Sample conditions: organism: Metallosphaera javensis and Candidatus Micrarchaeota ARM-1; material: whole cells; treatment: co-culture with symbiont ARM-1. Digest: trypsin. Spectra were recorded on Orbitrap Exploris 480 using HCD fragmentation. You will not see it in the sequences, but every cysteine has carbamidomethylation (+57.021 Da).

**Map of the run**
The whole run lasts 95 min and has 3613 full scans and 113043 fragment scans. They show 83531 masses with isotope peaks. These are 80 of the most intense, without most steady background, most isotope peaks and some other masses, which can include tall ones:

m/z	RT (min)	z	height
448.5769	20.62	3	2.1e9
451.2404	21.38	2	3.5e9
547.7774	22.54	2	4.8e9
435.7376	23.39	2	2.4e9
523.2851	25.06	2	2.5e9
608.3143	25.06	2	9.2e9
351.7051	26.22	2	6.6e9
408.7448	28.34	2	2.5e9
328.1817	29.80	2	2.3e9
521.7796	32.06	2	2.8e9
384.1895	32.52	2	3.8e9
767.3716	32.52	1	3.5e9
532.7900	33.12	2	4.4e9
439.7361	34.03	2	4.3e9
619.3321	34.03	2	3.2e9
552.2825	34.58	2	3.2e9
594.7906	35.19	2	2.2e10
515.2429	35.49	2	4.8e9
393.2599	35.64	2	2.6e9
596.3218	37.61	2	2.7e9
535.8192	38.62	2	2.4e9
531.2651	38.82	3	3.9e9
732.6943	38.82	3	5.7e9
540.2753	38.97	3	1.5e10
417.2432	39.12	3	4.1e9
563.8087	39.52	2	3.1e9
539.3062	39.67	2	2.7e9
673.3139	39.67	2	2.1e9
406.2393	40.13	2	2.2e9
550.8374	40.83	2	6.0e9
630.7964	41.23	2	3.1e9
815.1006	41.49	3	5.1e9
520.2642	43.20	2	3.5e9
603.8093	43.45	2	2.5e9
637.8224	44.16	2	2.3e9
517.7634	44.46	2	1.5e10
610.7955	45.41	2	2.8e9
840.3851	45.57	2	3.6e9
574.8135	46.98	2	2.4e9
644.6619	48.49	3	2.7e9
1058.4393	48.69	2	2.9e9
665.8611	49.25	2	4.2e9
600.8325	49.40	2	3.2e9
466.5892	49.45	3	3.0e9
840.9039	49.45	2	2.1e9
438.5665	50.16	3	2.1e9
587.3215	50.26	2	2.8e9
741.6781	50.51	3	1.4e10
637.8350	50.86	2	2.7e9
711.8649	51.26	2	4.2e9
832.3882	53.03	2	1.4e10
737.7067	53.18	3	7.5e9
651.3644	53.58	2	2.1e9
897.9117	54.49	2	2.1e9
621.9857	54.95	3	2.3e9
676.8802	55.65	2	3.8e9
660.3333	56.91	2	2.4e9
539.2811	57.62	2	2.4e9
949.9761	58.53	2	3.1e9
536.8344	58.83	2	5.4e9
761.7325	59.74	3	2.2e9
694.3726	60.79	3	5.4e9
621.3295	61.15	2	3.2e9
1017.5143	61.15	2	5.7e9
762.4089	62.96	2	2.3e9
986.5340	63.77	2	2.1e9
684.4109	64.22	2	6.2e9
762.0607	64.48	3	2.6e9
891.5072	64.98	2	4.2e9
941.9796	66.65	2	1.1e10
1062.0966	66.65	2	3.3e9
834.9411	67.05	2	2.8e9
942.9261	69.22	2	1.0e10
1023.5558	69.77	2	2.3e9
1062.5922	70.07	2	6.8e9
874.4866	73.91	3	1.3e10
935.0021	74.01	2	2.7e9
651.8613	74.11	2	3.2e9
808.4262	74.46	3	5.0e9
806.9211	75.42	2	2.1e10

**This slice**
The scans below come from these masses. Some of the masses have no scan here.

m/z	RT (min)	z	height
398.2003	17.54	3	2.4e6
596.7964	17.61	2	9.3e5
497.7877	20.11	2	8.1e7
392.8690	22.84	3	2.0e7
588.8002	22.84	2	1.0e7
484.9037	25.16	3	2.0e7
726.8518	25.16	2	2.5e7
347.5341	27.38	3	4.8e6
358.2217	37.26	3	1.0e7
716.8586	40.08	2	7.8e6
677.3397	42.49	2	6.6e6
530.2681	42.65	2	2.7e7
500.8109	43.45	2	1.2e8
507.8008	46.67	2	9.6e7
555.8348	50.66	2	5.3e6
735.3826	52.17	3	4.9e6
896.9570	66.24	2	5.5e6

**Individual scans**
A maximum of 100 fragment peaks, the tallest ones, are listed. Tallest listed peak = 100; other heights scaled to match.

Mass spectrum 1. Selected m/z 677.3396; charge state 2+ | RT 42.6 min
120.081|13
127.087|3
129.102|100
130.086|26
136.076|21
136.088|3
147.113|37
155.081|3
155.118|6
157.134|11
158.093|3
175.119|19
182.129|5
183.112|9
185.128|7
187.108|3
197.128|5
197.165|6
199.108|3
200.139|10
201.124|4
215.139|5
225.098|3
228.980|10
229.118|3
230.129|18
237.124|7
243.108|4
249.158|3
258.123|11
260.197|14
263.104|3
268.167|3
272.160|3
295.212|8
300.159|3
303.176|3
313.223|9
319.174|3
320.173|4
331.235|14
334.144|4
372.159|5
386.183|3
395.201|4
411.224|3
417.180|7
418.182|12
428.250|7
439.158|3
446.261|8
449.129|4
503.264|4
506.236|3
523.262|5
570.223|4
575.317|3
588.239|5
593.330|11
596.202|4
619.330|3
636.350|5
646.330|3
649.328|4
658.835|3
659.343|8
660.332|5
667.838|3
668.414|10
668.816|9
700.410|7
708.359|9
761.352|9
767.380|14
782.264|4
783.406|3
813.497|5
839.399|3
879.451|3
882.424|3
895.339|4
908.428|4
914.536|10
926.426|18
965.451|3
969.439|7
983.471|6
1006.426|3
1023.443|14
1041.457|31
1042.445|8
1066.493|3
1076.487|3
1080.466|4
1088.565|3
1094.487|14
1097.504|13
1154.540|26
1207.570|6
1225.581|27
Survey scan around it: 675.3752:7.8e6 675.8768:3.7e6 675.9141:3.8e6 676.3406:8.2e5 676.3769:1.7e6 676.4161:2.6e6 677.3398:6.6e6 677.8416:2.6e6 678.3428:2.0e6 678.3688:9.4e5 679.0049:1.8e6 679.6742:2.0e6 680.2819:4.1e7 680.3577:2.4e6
Match: (ac)-M(ox)SKENIFDALK, probability 70%; or something unlisted, probability 30%
Explained peaks:
mz,ion
120.081,imm F
129.102,y1-H2O
130.086,y1-NH3
147.113,y1
260.197,y2
313.223,y3-H2O
331.235,y3
428.250,y4-H2O
446.261,y4
575.317,y5-H2O
593.330,y5
761.352,b6
908.428,b7
1006.426,b8-NH3
1023.443,b8
1066.493,a9
1094.487,b9
1207.570,b10

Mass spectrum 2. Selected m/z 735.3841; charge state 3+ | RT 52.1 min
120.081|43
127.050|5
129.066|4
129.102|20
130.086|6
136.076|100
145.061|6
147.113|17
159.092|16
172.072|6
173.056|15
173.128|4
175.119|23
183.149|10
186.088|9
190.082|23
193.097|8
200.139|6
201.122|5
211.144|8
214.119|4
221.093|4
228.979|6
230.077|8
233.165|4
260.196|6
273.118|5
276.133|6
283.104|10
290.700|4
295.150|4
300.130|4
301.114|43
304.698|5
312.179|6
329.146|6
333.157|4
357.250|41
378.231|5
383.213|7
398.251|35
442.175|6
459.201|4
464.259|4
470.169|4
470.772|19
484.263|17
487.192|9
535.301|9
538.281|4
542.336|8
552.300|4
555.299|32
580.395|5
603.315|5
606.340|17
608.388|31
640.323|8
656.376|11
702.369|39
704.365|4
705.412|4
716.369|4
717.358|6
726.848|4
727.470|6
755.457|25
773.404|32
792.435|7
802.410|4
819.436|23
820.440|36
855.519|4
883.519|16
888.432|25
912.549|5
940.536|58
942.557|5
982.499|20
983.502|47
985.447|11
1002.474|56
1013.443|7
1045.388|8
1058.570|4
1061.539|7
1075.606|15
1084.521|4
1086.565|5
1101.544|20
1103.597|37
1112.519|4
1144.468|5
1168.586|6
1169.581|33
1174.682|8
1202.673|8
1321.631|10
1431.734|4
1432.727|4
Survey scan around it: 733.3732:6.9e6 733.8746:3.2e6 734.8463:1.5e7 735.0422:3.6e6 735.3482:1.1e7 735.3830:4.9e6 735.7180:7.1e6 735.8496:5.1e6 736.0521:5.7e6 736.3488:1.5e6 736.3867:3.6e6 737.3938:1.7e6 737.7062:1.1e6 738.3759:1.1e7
Match: RLQPLFQGYVNDAFATAHR, probability 99%
Explained peaks:
mz,ion
120.081,imm F
136.076,imm Y
175.119,y1
183.149,PL-CO internal
186.088,QG internal
193.097,GY-CO internal
211.144,PL internal
214.119,VN internal
221.093,GY internal
230.077,ND internal
276.133,FQ internal
295.150,y2-NH3
301.114,NDA internal
304.698,b5^2
312.179,y2
329.146,VND internal
333.157,FQG internal
378.231,b6^2
383.213,y3
398.251,b3
470.772,b8^2
484.263,y4
552.300,b9^2
555.299,y5
580.395,a5
608.388,b5
702.369,y6
716.369,b12^2
755.457,b6
773.404,y7
855.519,a7
883.519,b7
888.432,y8
940.536,b8
985.447,y9-NH3
1002.474,y9
1075.606,a9
1084.521,y10-NH3
1086.565,b9-NH3
1101.544,y10
1103.597,b9
1202.673,b10
1321.631,y12
1431.734,b12
1432.727,b12 isotope

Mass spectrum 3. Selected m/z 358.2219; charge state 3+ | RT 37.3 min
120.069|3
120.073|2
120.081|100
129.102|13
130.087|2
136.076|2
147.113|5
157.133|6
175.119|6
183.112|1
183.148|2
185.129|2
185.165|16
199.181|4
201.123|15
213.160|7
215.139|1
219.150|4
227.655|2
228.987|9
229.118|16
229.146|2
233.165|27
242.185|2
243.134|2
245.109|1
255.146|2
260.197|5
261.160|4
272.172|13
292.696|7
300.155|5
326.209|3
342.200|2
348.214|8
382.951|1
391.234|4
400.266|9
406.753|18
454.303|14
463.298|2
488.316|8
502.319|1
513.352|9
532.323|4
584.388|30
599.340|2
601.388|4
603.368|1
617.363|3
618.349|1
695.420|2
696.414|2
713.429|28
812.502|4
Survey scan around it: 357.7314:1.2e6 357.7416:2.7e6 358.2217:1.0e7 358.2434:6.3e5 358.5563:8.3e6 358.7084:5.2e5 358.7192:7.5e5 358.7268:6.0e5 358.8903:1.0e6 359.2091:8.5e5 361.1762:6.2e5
Match: FIVEALKPR, probability 99%
Explained peaks:
mz,ion
120.081,imm F
157.133,AL-CO internal
175.119,y1
185.129,AL internal
185.165,IV-CO internal
201.123,VE-CO internal
213.160,IV internal
229.118,VE internal
233.165,a2
242.185,LK internal
255.146,y2-NH3
261.160,b2
272.172,y2
292.696,y5^2
300.155,VEA internal
342.200,IVE internal
348.214,y6-H2O^2
400.266,y3
406.753,y7^2
463.298,y8^2
513.352,y4
584.388,y5
695.420,y6-H2O
713.429,y6
812.502,y7

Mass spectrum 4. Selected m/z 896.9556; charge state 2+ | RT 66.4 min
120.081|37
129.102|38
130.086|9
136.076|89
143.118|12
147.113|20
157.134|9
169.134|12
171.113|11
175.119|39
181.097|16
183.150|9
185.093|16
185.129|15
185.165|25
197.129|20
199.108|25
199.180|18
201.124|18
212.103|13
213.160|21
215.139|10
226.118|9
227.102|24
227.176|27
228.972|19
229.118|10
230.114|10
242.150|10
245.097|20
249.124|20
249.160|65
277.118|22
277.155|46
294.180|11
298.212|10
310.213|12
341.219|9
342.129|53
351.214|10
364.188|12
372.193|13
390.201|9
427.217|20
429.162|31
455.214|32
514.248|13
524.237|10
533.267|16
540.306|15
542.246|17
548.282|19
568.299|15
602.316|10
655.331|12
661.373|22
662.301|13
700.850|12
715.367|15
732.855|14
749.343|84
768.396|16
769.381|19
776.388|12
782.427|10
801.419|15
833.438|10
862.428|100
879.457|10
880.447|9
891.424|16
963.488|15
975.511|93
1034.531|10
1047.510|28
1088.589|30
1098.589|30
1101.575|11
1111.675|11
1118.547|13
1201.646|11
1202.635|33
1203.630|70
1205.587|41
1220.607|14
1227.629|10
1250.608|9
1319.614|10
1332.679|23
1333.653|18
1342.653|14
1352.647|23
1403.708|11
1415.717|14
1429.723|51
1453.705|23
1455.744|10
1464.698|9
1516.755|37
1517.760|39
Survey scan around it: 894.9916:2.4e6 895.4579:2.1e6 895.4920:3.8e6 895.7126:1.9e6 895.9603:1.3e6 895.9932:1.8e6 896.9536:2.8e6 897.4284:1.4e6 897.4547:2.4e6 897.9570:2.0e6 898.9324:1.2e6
Match: YLSPEDIIISETQER, probability 99%
Explained peaks:
mz,ion
136.076,imm Y
175.119,y1
249.160,a2
277.155,b2
342.129,PED internal
364.188,b3
427.217,LSPE internal
429.162,SPED internal
455.214,PEDI internal
533.267,y4
568.299,PEDII internal
602.316,y10^2
715.367,y12^2
749.343,y6
862.428,y7
975.511,y8
1088.589,y9
1203.630,y10
1332.679,y11
1429.723,y12
1516.755,y13
1517.760,y13 isotope

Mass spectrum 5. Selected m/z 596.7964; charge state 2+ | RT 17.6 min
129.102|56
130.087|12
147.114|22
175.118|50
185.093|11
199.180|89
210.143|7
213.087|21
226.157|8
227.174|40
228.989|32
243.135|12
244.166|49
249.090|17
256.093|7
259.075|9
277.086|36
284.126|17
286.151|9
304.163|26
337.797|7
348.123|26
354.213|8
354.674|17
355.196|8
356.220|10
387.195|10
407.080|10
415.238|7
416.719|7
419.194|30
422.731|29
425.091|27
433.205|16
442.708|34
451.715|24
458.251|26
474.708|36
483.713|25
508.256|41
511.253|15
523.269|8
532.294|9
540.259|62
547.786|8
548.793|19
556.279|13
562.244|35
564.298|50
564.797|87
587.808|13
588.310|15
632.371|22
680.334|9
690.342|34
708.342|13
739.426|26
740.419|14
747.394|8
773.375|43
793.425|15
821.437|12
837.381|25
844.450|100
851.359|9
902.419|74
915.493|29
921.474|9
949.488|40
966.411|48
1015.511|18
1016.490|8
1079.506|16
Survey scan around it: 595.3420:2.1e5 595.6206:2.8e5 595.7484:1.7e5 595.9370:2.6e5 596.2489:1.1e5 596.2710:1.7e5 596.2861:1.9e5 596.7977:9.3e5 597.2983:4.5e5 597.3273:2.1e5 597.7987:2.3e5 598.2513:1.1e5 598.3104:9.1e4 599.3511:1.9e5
Match: ILEM(ox)KEEER, probability 99%
Explained peaks:
mz,ion
175.118,y1
199.180,a2
227.174,b2
286.151,y2-H2O
304.163,y2
356.220,b3
387.195,y6-CH4SO^2
419.194,y6^2
433.205,y3
451.715,y7-CH4SO^2
474.708,y7-H2O^2
483.713,y7^2
508.256,y8-CH4SO^2
540.259,y8^2
562.244,y4
564.797,parent-CH4SO^2
690.342,y5
773.375,y6-CH4SO
837.381,y6
902.419,y7-CH4SO
966.411,y7
1015.511,y8-CH4SO
1079.506,y8

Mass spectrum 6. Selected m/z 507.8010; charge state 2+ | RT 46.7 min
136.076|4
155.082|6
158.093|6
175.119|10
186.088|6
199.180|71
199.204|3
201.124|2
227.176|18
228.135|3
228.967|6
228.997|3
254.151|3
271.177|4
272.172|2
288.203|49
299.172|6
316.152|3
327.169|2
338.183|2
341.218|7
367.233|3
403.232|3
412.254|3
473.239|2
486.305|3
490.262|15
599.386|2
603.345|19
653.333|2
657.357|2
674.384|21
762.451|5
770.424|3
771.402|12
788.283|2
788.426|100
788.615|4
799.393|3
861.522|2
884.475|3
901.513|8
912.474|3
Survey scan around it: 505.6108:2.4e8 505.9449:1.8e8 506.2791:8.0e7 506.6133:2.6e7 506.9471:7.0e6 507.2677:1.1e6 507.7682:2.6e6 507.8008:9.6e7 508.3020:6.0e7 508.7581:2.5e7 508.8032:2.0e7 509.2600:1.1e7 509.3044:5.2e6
Match: LINALSDLR, probability 99%
Explained peaks:
mz,ion
158.093,y1-NH3
175.119,y1
186.088,NA internal
199.180,a2
201.124,LS internal
227.176,b2
228.135,IN internal
271.177,y2-NH3
288.203,y2
299.172,INA internal
316.152,LSD internal
341.218,b3
403.232,y3
412.254,b4
473.239,y4-NH3
490.262,y4
603.345,y5
657.357,y6-NH3
674.384,y6
771.402,y7-NH3
788.426,y7
901.513,y8
Another precursor seems to contribute: GPVYLTLPR, charge 2, m/z 508.30; its peaks: b2 155.082, b3 254.151, y2 272.172, y4 486.305, y5 599.386, y6 762.451, y7 861.522

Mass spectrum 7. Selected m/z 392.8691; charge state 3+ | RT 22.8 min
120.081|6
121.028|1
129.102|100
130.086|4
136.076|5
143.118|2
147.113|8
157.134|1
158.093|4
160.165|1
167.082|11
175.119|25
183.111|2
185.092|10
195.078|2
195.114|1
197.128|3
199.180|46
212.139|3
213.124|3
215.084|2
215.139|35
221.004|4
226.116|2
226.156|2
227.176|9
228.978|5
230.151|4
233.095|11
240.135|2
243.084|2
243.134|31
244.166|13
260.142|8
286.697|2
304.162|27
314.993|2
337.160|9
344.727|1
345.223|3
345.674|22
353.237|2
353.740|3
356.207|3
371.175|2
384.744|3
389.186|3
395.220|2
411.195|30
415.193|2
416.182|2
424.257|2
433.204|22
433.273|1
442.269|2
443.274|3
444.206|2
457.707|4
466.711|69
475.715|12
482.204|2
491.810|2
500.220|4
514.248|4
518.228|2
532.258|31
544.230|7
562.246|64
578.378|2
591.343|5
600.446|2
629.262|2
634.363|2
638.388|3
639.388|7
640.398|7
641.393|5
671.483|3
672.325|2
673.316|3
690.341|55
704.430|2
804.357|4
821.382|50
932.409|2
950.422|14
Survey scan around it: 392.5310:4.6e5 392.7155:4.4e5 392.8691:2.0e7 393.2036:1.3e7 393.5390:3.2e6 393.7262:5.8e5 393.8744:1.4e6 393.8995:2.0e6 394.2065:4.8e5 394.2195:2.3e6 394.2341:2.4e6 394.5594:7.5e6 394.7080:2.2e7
Relative to scan 5, the neutral mass is about 15.99 Da lighter. Shared peaks include that scan's b2, y1, y2, y3, y4 and y5. Shifted by that mass, divided by the ion's charge: that scan's y6 to 821.382, y6^2 to 411.195, y7 to 950.422, y7^2 to 475.715, y8^2 to 532.258.
Match: ILEMKEEER, probability 99%
Explained peaks:
mz,ion
158.093,y1-NH3
175.119,y1
199.180,a2
215.139,LE-CO internal
227.176,b2
243.134,LE internal
260.142,MK internal
304.162,y2
337.160,y5-NH3^2
345.674,y5^2
371.175,EMK-H2O internal
389.186,EMK internal
411.195,y6^2
415.193,y3-H2O
433.204,y3
466.711,y7-H2O^2
475.715,y7^2
518.228,EMKE internal
532.258,y8^2
562.246,y4
672.325,y5-H2O
673.316,y5-NH3
690.341,y5
804.357,y6-NH3
821.382,y6
932.409,y7-H2O
950.422,y7

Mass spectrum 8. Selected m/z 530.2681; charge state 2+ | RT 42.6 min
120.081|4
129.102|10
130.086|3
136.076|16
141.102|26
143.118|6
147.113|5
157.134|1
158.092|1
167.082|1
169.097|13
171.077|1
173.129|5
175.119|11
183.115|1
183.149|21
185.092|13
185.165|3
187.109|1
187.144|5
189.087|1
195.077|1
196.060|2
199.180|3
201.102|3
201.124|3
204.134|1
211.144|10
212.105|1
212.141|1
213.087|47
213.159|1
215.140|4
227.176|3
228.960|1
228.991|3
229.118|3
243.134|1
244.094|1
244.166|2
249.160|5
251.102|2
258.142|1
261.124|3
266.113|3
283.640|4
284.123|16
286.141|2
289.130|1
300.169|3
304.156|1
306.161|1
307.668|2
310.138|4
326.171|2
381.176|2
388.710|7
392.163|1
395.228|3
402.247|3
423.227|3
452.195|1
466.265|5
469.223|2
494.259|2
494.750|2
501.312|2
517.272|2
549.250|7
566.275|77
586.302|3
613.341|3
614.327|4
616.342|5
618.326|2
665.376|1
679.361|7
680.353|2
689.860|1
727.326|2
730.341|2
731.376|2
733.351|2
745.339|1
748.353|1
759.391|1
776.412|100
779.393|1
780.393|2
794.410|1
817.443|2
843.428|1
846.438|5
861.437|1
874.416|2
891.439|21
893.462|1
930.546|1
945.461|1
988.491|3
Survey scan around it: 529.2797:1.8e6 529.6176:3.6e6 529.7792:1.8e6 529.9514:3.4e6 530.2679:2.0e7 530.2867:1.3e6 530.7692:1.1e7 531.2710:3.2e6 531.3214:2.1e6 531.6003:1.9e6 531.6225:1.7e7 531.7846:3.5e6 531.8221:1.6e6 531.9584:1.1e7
Match: APDPIPYMR, probability 99%
Explained peaks:
mz,ion
136.076,imm Y
141.102,a2
158.092,y1-NH3
169.097,b2
175.119,y1
183.149,PI-CO internal
185.092,PD-CO internal
211.144,PI internal
213.087,PD internal
261.124,PY internal
266.113,b3-H2O
283.640,y4^2
284.123,b3
289.130,y2-NH3
306.161,y2
310.138,PDP internal
326.171,DPI internal
381.176,b4
388.710,y6^2
392.163,PYM internal
423.227,PDPI internal
452.195,y3-NH3
466.265,a5
469.223,y3
494.259,b5
494.750,y8^2
549.250,y4-NH3
566.275,y4
679.361,y5
759.391,y6-NH3
776.412,y6
874.416,y7-NH3
891.439,y7
988.491,y8

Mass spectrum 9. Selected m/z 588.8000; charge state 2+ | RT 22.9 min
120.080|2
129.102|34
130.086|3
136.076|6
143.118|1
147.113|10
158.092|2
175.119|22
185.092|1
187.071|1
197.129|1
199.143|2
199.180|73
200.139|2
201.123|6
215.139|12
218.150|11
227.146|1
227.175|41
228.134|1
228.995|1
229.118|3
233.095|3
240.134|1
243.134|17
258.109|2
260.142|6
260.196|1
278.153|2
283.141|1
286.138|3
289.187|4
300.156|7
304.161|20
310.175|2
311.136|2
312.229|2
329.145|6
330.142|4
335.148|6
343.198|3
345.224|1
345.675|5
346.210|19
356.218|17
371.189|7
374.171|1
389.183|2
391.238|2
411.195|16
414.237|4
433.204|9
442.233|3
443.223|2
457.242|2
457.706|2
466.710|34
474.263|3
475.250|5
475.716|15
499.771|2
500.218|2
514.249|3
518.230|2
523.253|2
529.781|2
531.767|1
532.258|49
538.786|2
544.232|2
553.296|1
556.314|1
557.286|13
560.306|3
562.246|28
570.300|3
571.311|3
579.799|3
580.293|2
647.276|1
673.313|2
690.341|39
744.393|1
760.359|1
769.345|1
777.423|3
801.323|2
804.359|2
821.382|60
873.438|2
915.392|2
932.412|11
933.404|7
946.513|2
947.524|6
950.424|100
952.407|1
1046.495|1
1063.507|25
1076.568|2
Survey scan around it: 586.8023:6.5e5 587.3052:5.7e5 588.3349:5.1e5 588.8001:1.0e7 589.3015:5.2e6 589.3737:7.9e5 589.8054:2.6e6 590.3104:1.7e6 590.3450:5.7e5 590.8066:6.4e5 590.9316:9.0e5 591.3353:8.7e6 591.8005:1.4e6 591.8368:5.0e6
The same neutral mass as scan 7, in a different charge state and at about the same time. Shared peaks include scan 7's y4, y5, y5^2, y6, y6^2, y7, y7^2 and y8^2.
Match: ILEMKEEER, probability 99%
Explained peaks:
mz,ion
158.092,y1-NH3
175.119,y1
199.180,a2
215.139,LE-CO internal
227.175,b2
243.134,LE internal
260.142,MK internal
304.161,y2
345.675,y5^2
356.218,b3
374.171,LEM internal
389.183,EMK internal
411.195,y6^2
433.204,y3
466.710,y7-H2O^2
475.716,y7^2
518.230,EMKE internal
523.253,y8-H2O^2
532.258,y8^2
544.232,y4-H2O
562.246,y4
579.799,parent-H2O^2
673.313,y5-NH3
690.341,y5
744.393,b6
804.359,y6-NH3
821.382,y6
873.438,b7
932.412,y7-H2O
933.404,y7-NH3
950.424,y7
1063.507,y8

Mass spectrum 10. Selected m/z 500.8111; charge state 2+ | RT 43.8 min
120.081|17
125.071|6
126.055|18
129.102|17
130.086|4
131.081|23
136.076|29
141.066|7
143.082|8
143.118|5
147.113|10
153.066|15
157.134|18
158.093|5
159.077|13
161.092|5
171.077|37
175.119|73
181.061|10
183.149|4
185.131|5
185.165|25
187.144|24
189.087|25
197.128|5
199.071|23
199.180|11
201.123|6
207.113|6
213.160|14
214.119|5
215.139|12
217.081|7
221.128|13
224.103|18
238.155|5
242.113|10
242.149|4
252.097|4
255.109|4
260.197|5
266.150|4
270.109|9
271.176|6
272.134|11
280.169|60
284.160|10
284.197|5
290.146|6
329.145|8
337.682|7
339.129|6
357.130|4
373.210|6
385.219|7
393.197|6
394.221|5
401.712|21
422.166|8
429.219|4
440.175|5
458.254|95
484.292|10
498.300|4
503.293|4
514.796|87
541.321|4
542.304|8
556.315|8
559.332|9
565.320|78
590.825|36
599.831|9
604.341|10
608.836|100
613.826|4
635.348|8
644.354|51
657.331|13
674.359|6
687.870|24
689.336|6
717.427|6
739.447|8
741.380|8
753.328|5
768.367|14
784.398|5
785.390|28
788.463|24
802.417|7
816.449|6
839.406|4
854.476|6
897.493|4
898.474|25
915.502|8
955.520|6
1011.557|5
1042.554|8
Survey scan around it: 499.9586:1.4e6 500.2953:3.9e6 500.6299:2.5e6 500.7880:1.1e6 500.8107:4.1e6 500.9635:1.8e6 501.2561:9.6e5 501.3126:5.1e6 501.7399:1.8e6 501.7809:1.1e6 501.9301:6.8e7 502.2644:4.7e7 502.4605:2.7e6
Match: LVALTLAGSR, probability 90%
Explained peaks:
mz,ion
158.093,y1-NH3
175.119,y1
185.165,a2
213.160,b2
284.197,b3
503.293,y5
604.341,y6
717.427,y7
788.463,y8

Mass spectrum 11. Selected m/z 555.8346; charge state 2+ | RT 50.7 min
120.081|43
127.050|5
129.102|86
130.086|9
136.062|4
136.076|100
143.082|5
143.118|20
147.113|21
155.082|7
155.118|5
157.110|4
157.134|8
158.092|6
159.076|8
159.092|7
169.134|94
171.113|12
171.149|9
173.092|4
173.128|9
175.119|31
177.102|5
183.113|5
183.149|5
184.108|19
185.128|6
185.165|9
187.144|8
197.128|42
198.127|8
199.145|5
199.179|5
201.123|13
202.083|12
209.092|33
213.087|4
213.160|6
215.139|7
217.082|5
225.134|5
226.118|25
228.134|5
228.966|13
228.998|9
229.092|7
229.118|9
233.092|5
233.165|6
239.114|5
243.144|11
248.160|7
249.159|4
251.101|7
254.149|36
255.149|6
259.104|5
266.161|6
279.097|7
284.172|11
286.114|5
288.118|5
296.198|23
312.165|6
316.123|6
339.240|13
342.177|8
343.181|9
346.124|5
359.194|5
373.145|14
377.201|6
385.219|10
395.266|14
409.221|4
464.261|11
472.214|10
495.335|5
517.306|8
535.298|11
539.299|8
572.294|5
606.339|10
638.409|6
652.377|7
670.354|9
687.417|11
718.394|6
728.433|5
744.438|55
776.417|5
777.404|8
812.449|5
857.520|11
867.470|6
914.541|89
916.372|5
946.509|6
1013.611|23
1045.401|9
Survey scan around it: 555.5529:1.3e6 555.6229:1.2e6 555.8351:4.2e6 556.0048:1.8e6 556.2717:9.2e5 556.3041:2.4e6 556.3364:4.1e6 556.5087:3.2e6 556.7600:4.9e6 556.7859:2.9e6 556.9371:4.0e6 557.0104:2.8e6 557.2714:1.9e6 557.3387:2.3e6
Match: PVGIGGLAGLTR, probability 99%
Explained peaks:
mz,ion
157.110,y1-H2O
158.092,y1-NH3
169.134,a2
175.119,y1
197.128,b2
228.134,GIG internal
254.149,b3
517.306,y5
687.417,y7
744.438,y8
857.520,y9
914.541,y10
1013.611,y11

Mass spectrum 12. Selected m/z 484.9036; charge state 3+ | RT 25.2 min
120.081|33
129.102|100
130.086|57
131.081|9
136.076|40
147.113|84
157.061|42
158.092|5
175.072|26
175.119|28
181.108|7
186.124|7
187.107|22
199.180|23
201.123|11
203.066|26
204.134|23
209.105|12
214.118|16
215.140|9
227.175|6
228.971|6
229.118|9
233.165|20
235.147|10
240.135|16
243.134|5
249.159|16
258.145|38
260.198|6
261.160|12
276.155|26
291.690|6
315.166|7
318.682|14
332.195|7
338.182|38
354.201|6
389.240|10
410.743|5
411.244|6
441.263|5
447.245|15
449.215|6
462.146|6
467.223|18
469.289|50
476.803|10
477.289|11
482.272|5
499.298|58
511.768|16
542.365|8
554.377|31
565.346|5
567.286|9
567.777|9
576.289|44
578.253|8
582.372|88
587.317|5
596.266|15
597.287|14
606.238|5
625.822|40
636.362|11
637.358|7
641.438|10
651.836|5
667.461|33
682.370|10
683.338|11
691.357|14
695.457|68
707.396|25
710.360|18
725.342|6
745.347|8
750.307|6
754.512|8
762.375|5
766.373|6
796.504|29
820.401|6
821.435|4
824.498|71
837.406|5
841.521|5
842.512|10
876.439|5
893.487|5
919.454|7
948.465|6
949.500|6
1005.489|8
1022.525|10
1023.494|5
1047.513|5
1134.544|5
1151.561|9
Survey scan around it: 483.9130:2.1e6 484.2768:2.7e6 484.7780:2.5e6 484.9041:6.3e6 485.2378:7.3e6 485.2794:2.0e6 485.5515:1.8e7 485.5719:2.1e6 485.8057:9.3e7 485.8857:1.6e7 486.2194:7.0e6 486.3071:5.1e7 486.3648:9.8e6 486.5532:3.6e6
Match: SDVEELRYEQGK, probability 99%
Explained peaks:
mz,ion
129.102,y1-H2O
130.086,y1-NH3
136.076,imm Y
147.113,y1
175.072,a2
186.124,y2-H2O
187.107,y2-NH3
203.066,b2
204.134,y2
315.166,y3-NH3
332.195,y3
447.245,y7^2
449.215,RYE internal
511.768,y8^2
567.286,y9-H2O^2
567.777,y9-NH3^2
576.289,y9^2
625.822,y10^2
683.338,y11^2
893.487,y7
1005.489,y8-NH3
1022.525,y8
1134.544,y9-NH3
1151.561,y9

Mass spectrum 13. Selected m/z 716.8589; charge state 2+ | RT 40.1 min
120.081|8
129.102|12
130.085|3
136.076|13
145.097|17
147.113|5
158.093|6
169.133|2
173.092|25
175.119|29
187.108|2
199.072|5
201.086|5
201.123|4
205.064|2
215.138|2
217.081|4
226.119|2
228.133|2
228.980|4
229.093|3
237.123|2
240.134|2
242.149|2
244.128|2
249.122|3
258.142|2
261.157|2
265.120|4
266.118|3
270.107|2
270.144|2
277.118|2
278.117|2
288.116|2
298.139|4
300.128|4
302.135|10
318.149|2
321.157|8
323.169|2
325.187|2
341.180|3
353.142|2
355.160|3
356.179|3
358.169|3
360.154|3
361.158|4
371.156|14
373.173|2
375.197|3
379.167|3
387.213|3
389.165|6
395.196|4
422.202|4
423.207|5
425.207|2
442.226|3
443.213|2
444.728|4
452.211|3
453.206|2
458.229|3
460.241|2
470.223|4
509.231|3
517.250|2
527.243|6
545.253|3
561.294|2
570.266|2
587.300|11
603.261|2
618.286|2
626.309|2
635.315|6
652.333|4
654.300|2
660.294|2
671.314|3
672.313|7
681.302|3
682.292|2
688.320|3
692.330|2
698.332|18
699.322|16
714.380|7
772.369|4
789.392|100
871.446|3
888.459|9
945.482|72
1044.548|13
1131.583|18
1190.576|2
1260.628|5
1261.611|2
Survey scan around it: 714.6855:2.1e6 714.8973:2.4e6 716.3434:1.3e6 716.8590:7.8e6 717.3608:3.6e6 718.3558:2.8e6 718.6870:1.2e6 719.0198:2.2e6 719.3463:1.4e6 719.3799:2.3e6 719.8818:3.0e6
Match: TAESVGVPMSVAER, probability 99%
Explained peaks:
mz,ion
145.097,a2
158.093,y1-NH3
173.092,b2
175.119,y1
187.108,SV internal
199.072,ES-H2O internal
201.086,AE internal
217.081,ES internal
226.119,SVG-H2O internal
240.134,SVA-H2O internal
244.128,SVG internal
258.142,SVA internal
270.107,AES-H2O internal
288.116,AES internal
302.135,b3
318.149,MSV internal
358.169,y3-NH3
371.156,b4-H2O
373.173,ESVG internal
375.197,y3
389.165,b4
395.196,y7^2
444.728,y8^2
470.223,b5-H2O
527.243,b6-H2O
545.253,b6
561.294,y5
626.309,b7-H2O
692.330,y6
772.369,y7-NH3
789.392,y7
871.446,y8-NH3
888.459,y8
945.482,y9
1044.548,y10
1131.583,y11
1260.628,y12

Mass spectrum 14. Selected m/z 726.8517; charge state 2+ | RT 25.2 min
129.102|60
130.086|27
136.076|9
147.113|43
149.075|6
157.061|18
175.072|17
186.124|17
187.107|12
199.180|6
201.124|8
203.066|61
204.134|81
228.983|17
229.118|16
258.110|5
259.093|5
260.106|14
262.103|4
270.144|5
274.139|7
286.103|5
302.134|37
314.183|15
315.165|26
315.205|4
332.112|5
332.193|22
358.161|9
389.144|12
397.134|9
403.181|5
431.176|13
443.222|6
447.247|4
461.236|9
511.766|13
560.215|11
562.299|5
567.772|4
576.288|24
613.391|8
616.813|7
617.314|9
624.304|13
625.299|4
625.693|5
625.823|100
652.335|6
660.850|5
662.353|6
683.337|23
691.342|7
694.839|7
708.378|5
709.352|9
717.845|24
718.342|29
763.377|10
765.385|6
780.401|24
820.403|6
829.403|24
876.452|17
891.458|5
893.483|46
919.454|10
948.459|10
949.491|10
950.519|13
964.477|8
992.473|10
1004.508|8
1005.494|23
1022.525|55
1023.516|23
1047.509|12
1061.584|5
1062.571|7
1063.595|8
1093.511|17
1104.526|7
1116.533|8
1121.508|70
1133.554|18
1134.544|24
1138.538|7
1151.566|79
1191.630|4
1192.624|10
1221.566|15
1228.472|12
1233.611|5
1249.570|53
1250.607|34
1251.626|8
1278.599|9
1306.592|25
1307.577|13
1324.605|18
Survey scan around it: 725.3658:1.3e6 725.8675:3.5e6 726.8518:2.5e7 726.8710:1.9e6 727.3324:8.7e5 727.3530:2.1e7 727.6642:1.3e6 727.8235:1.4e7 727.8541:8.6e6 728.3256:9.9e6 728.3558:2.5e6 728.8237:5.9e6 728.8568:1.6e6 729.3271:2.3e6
The same neutral mass as scan 12, in a different charge state and at about the same time. Recurring here: that scan's y7, y7^2, y8, y8^2, y9, y9^2, y10^2 and y11^2.
Match: SDVEELRYEQGK, probability 99%
Explained peaks:
mz,ion
129.102,y1-H2O
130.086,y1-NH3
136.076,imm Y
147.113,y1
175.072,a2
186.124,y2-H2O
187.107,y2-NH3
201.124,VE-CO internal
203.066,b2
204.134,y2
229.118,VE internal
258.110,EQ internal
259.093,EE internal
274.139,a3
302.134,b3
314.183,y3-H2O
315.165,y3-NH3
332.193,y3
358.161,VEE internal
403.181,a4
431.176,b4
443.222,y4-H2O
447.247,y7^2
461.236,y4
511.766,y8^2
560.215,b5
562.299,ELRY internal
567.772,y9-NH3^2
576.288,y9^2
616.813,y10-H2O^2
617.314,y10-NH3^2
624.304,y5
625.823,y10^2
683.337,y11^2
717.845,parent-H2O^2
718.342,parent-NH3^2
763.377,y6-NH3
780.401,y6
829.403,b7
876.452,y7-NH3
893.483,y7
964.477,a8
992.473,b8
1004.508,y8-H2O
1005.494,y8-NH3
1022.525,y8
1093.511,a9
1121.508,b9
1133.554,y9-H2O
1134.544,y9-NH3
1151.566,y9
1233.611,y10-NH3
1249.570,b10
1278.599,a11
1306.592,b11

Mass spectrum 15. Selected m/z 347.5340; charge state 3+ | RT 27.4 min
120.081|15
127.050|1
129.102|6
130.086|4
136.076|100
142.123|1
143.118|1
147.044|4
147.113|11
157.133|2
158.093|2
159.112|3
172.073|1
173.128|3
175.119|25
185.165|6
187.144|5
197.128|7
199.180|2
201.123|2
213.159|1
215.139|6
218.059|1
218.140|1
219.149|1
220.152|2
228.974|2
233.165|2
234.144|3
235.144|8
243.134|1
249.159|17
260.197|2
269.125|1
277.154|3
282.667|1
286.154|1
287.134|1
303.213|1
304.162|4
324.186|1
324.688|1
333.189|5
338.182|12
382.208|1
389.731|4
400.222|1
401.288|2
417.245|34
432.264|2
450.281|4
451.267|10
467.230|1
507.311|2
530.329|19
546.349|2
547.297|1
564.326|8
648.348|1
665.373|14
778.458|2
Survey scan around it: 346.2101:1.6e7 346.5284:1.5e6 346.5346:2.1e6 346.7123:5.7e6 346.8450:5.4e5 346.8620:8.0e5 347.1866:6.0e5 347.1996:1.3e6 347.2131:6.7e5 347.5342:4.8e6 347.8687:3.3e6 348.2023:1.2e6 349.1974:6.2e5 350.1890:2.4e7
Match: YVLTNFKR, probability 99%
Explained peaks:
mz,ion
120.081,imm F
136.076,imm Y
158.093,y1-NH3
175.119,y1
185.165,VL-CO internal
187.144,LT-CO internal
197.128,LT-H2O internal
213.159,VL internal
215.139,LT internal
235.144,a2
282.667,y4^2
303.213,y2
324.186,y5-H2O^2
333.189,y5^2
389.731,y6^2
450.281,y3
547.297,y4-NH3
564.326,y4
648.348,y5-NH3
665.373,y5
778.458,y6

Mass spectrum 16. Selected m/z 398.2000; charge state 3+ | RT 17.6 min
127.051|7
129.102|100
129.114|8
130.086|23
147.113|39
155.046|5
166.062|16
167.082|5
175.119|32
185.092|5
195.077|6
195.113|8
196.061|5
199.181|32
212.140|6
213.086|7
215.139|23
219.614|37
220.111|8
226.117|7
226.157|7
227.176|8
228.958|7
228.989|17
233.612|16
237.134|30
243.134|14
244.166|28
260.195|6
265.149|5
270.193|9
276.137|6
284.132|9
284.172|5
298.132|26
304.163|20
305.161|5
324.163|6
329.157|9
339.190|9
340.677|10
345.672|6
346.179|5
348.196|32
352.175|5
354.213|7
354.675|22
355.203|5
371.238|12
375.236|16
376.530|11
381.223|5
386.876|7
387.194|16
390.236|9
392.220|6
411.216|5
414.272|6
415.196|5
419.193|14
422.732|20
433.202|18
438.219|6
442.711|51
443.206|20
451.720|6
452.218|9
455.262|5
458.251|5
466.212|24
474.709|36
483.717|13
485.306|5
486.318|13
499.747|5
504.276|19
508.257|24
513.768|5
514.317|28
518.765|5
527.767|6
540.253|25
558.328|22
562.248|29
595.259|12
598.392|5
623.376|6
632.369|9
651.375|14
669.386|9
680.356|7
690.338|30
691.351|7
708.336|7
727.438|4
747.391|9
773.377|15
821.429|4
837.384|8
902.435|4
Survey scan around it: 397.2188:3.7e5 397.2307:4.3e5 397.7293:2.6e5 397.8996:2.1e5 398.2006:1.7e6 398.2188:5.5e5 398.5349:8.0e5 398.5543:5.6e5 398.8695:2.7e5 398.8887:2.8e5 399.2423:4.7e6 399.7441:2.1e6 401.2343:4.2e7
Same neutral mass as scan 5, at another charge and at about the same time. Shared peaks include that scan's y2, y3, y4, y5, y6, y6^2, y7^2 and y8^2.
Match: ILEM(ox)KEEER, probability 99%
Explained peaks:
mz,ion
129.114,imm R
175.119,y1
199.181,a2
227.176,b2
304.163,y2
345.672,y5^2
387.194,y6-CH4SO^2
415.196,y3-H2O
419.193,y6^2
433.202,y3
474.709,y7-H2O^2
483.717,y7^2
508.257,y8-CH4SO^2
540.253,y8^2
562.248,y4
690.338,y5
773.377,y6-CH4SO
837.384,y6

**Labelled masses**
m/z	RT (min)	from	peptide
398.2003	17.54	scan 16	ILEM(ox)KEEER
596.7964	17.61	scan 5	ILEM(ox)KEEER
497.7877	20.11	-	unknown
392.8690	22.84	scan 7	ILEMKEEER
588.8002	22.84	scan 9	ILEMKEEER
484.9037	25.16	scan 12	SDVEELRYEQGK
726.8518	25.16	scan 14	SDVEELRYEQGK
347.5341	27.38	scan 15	YVLTNFKR
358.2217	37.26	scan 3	FIVEALKPR
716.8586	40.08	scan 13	TAESVGVPMSVAER
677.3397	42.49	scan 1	(ac)-M(ox)SKENIFDALK (uncertain)
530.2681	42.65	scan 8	APDPIPYMR
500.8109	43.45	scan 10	LVALTLAGSR
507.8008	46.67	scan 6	LINALSDLR
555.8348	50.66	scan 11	PVGIGGLAGLTR
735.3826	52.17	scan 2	RLQPLFQGYVNDAFATAHR
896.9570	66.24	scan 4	YLSPEDIIISETQER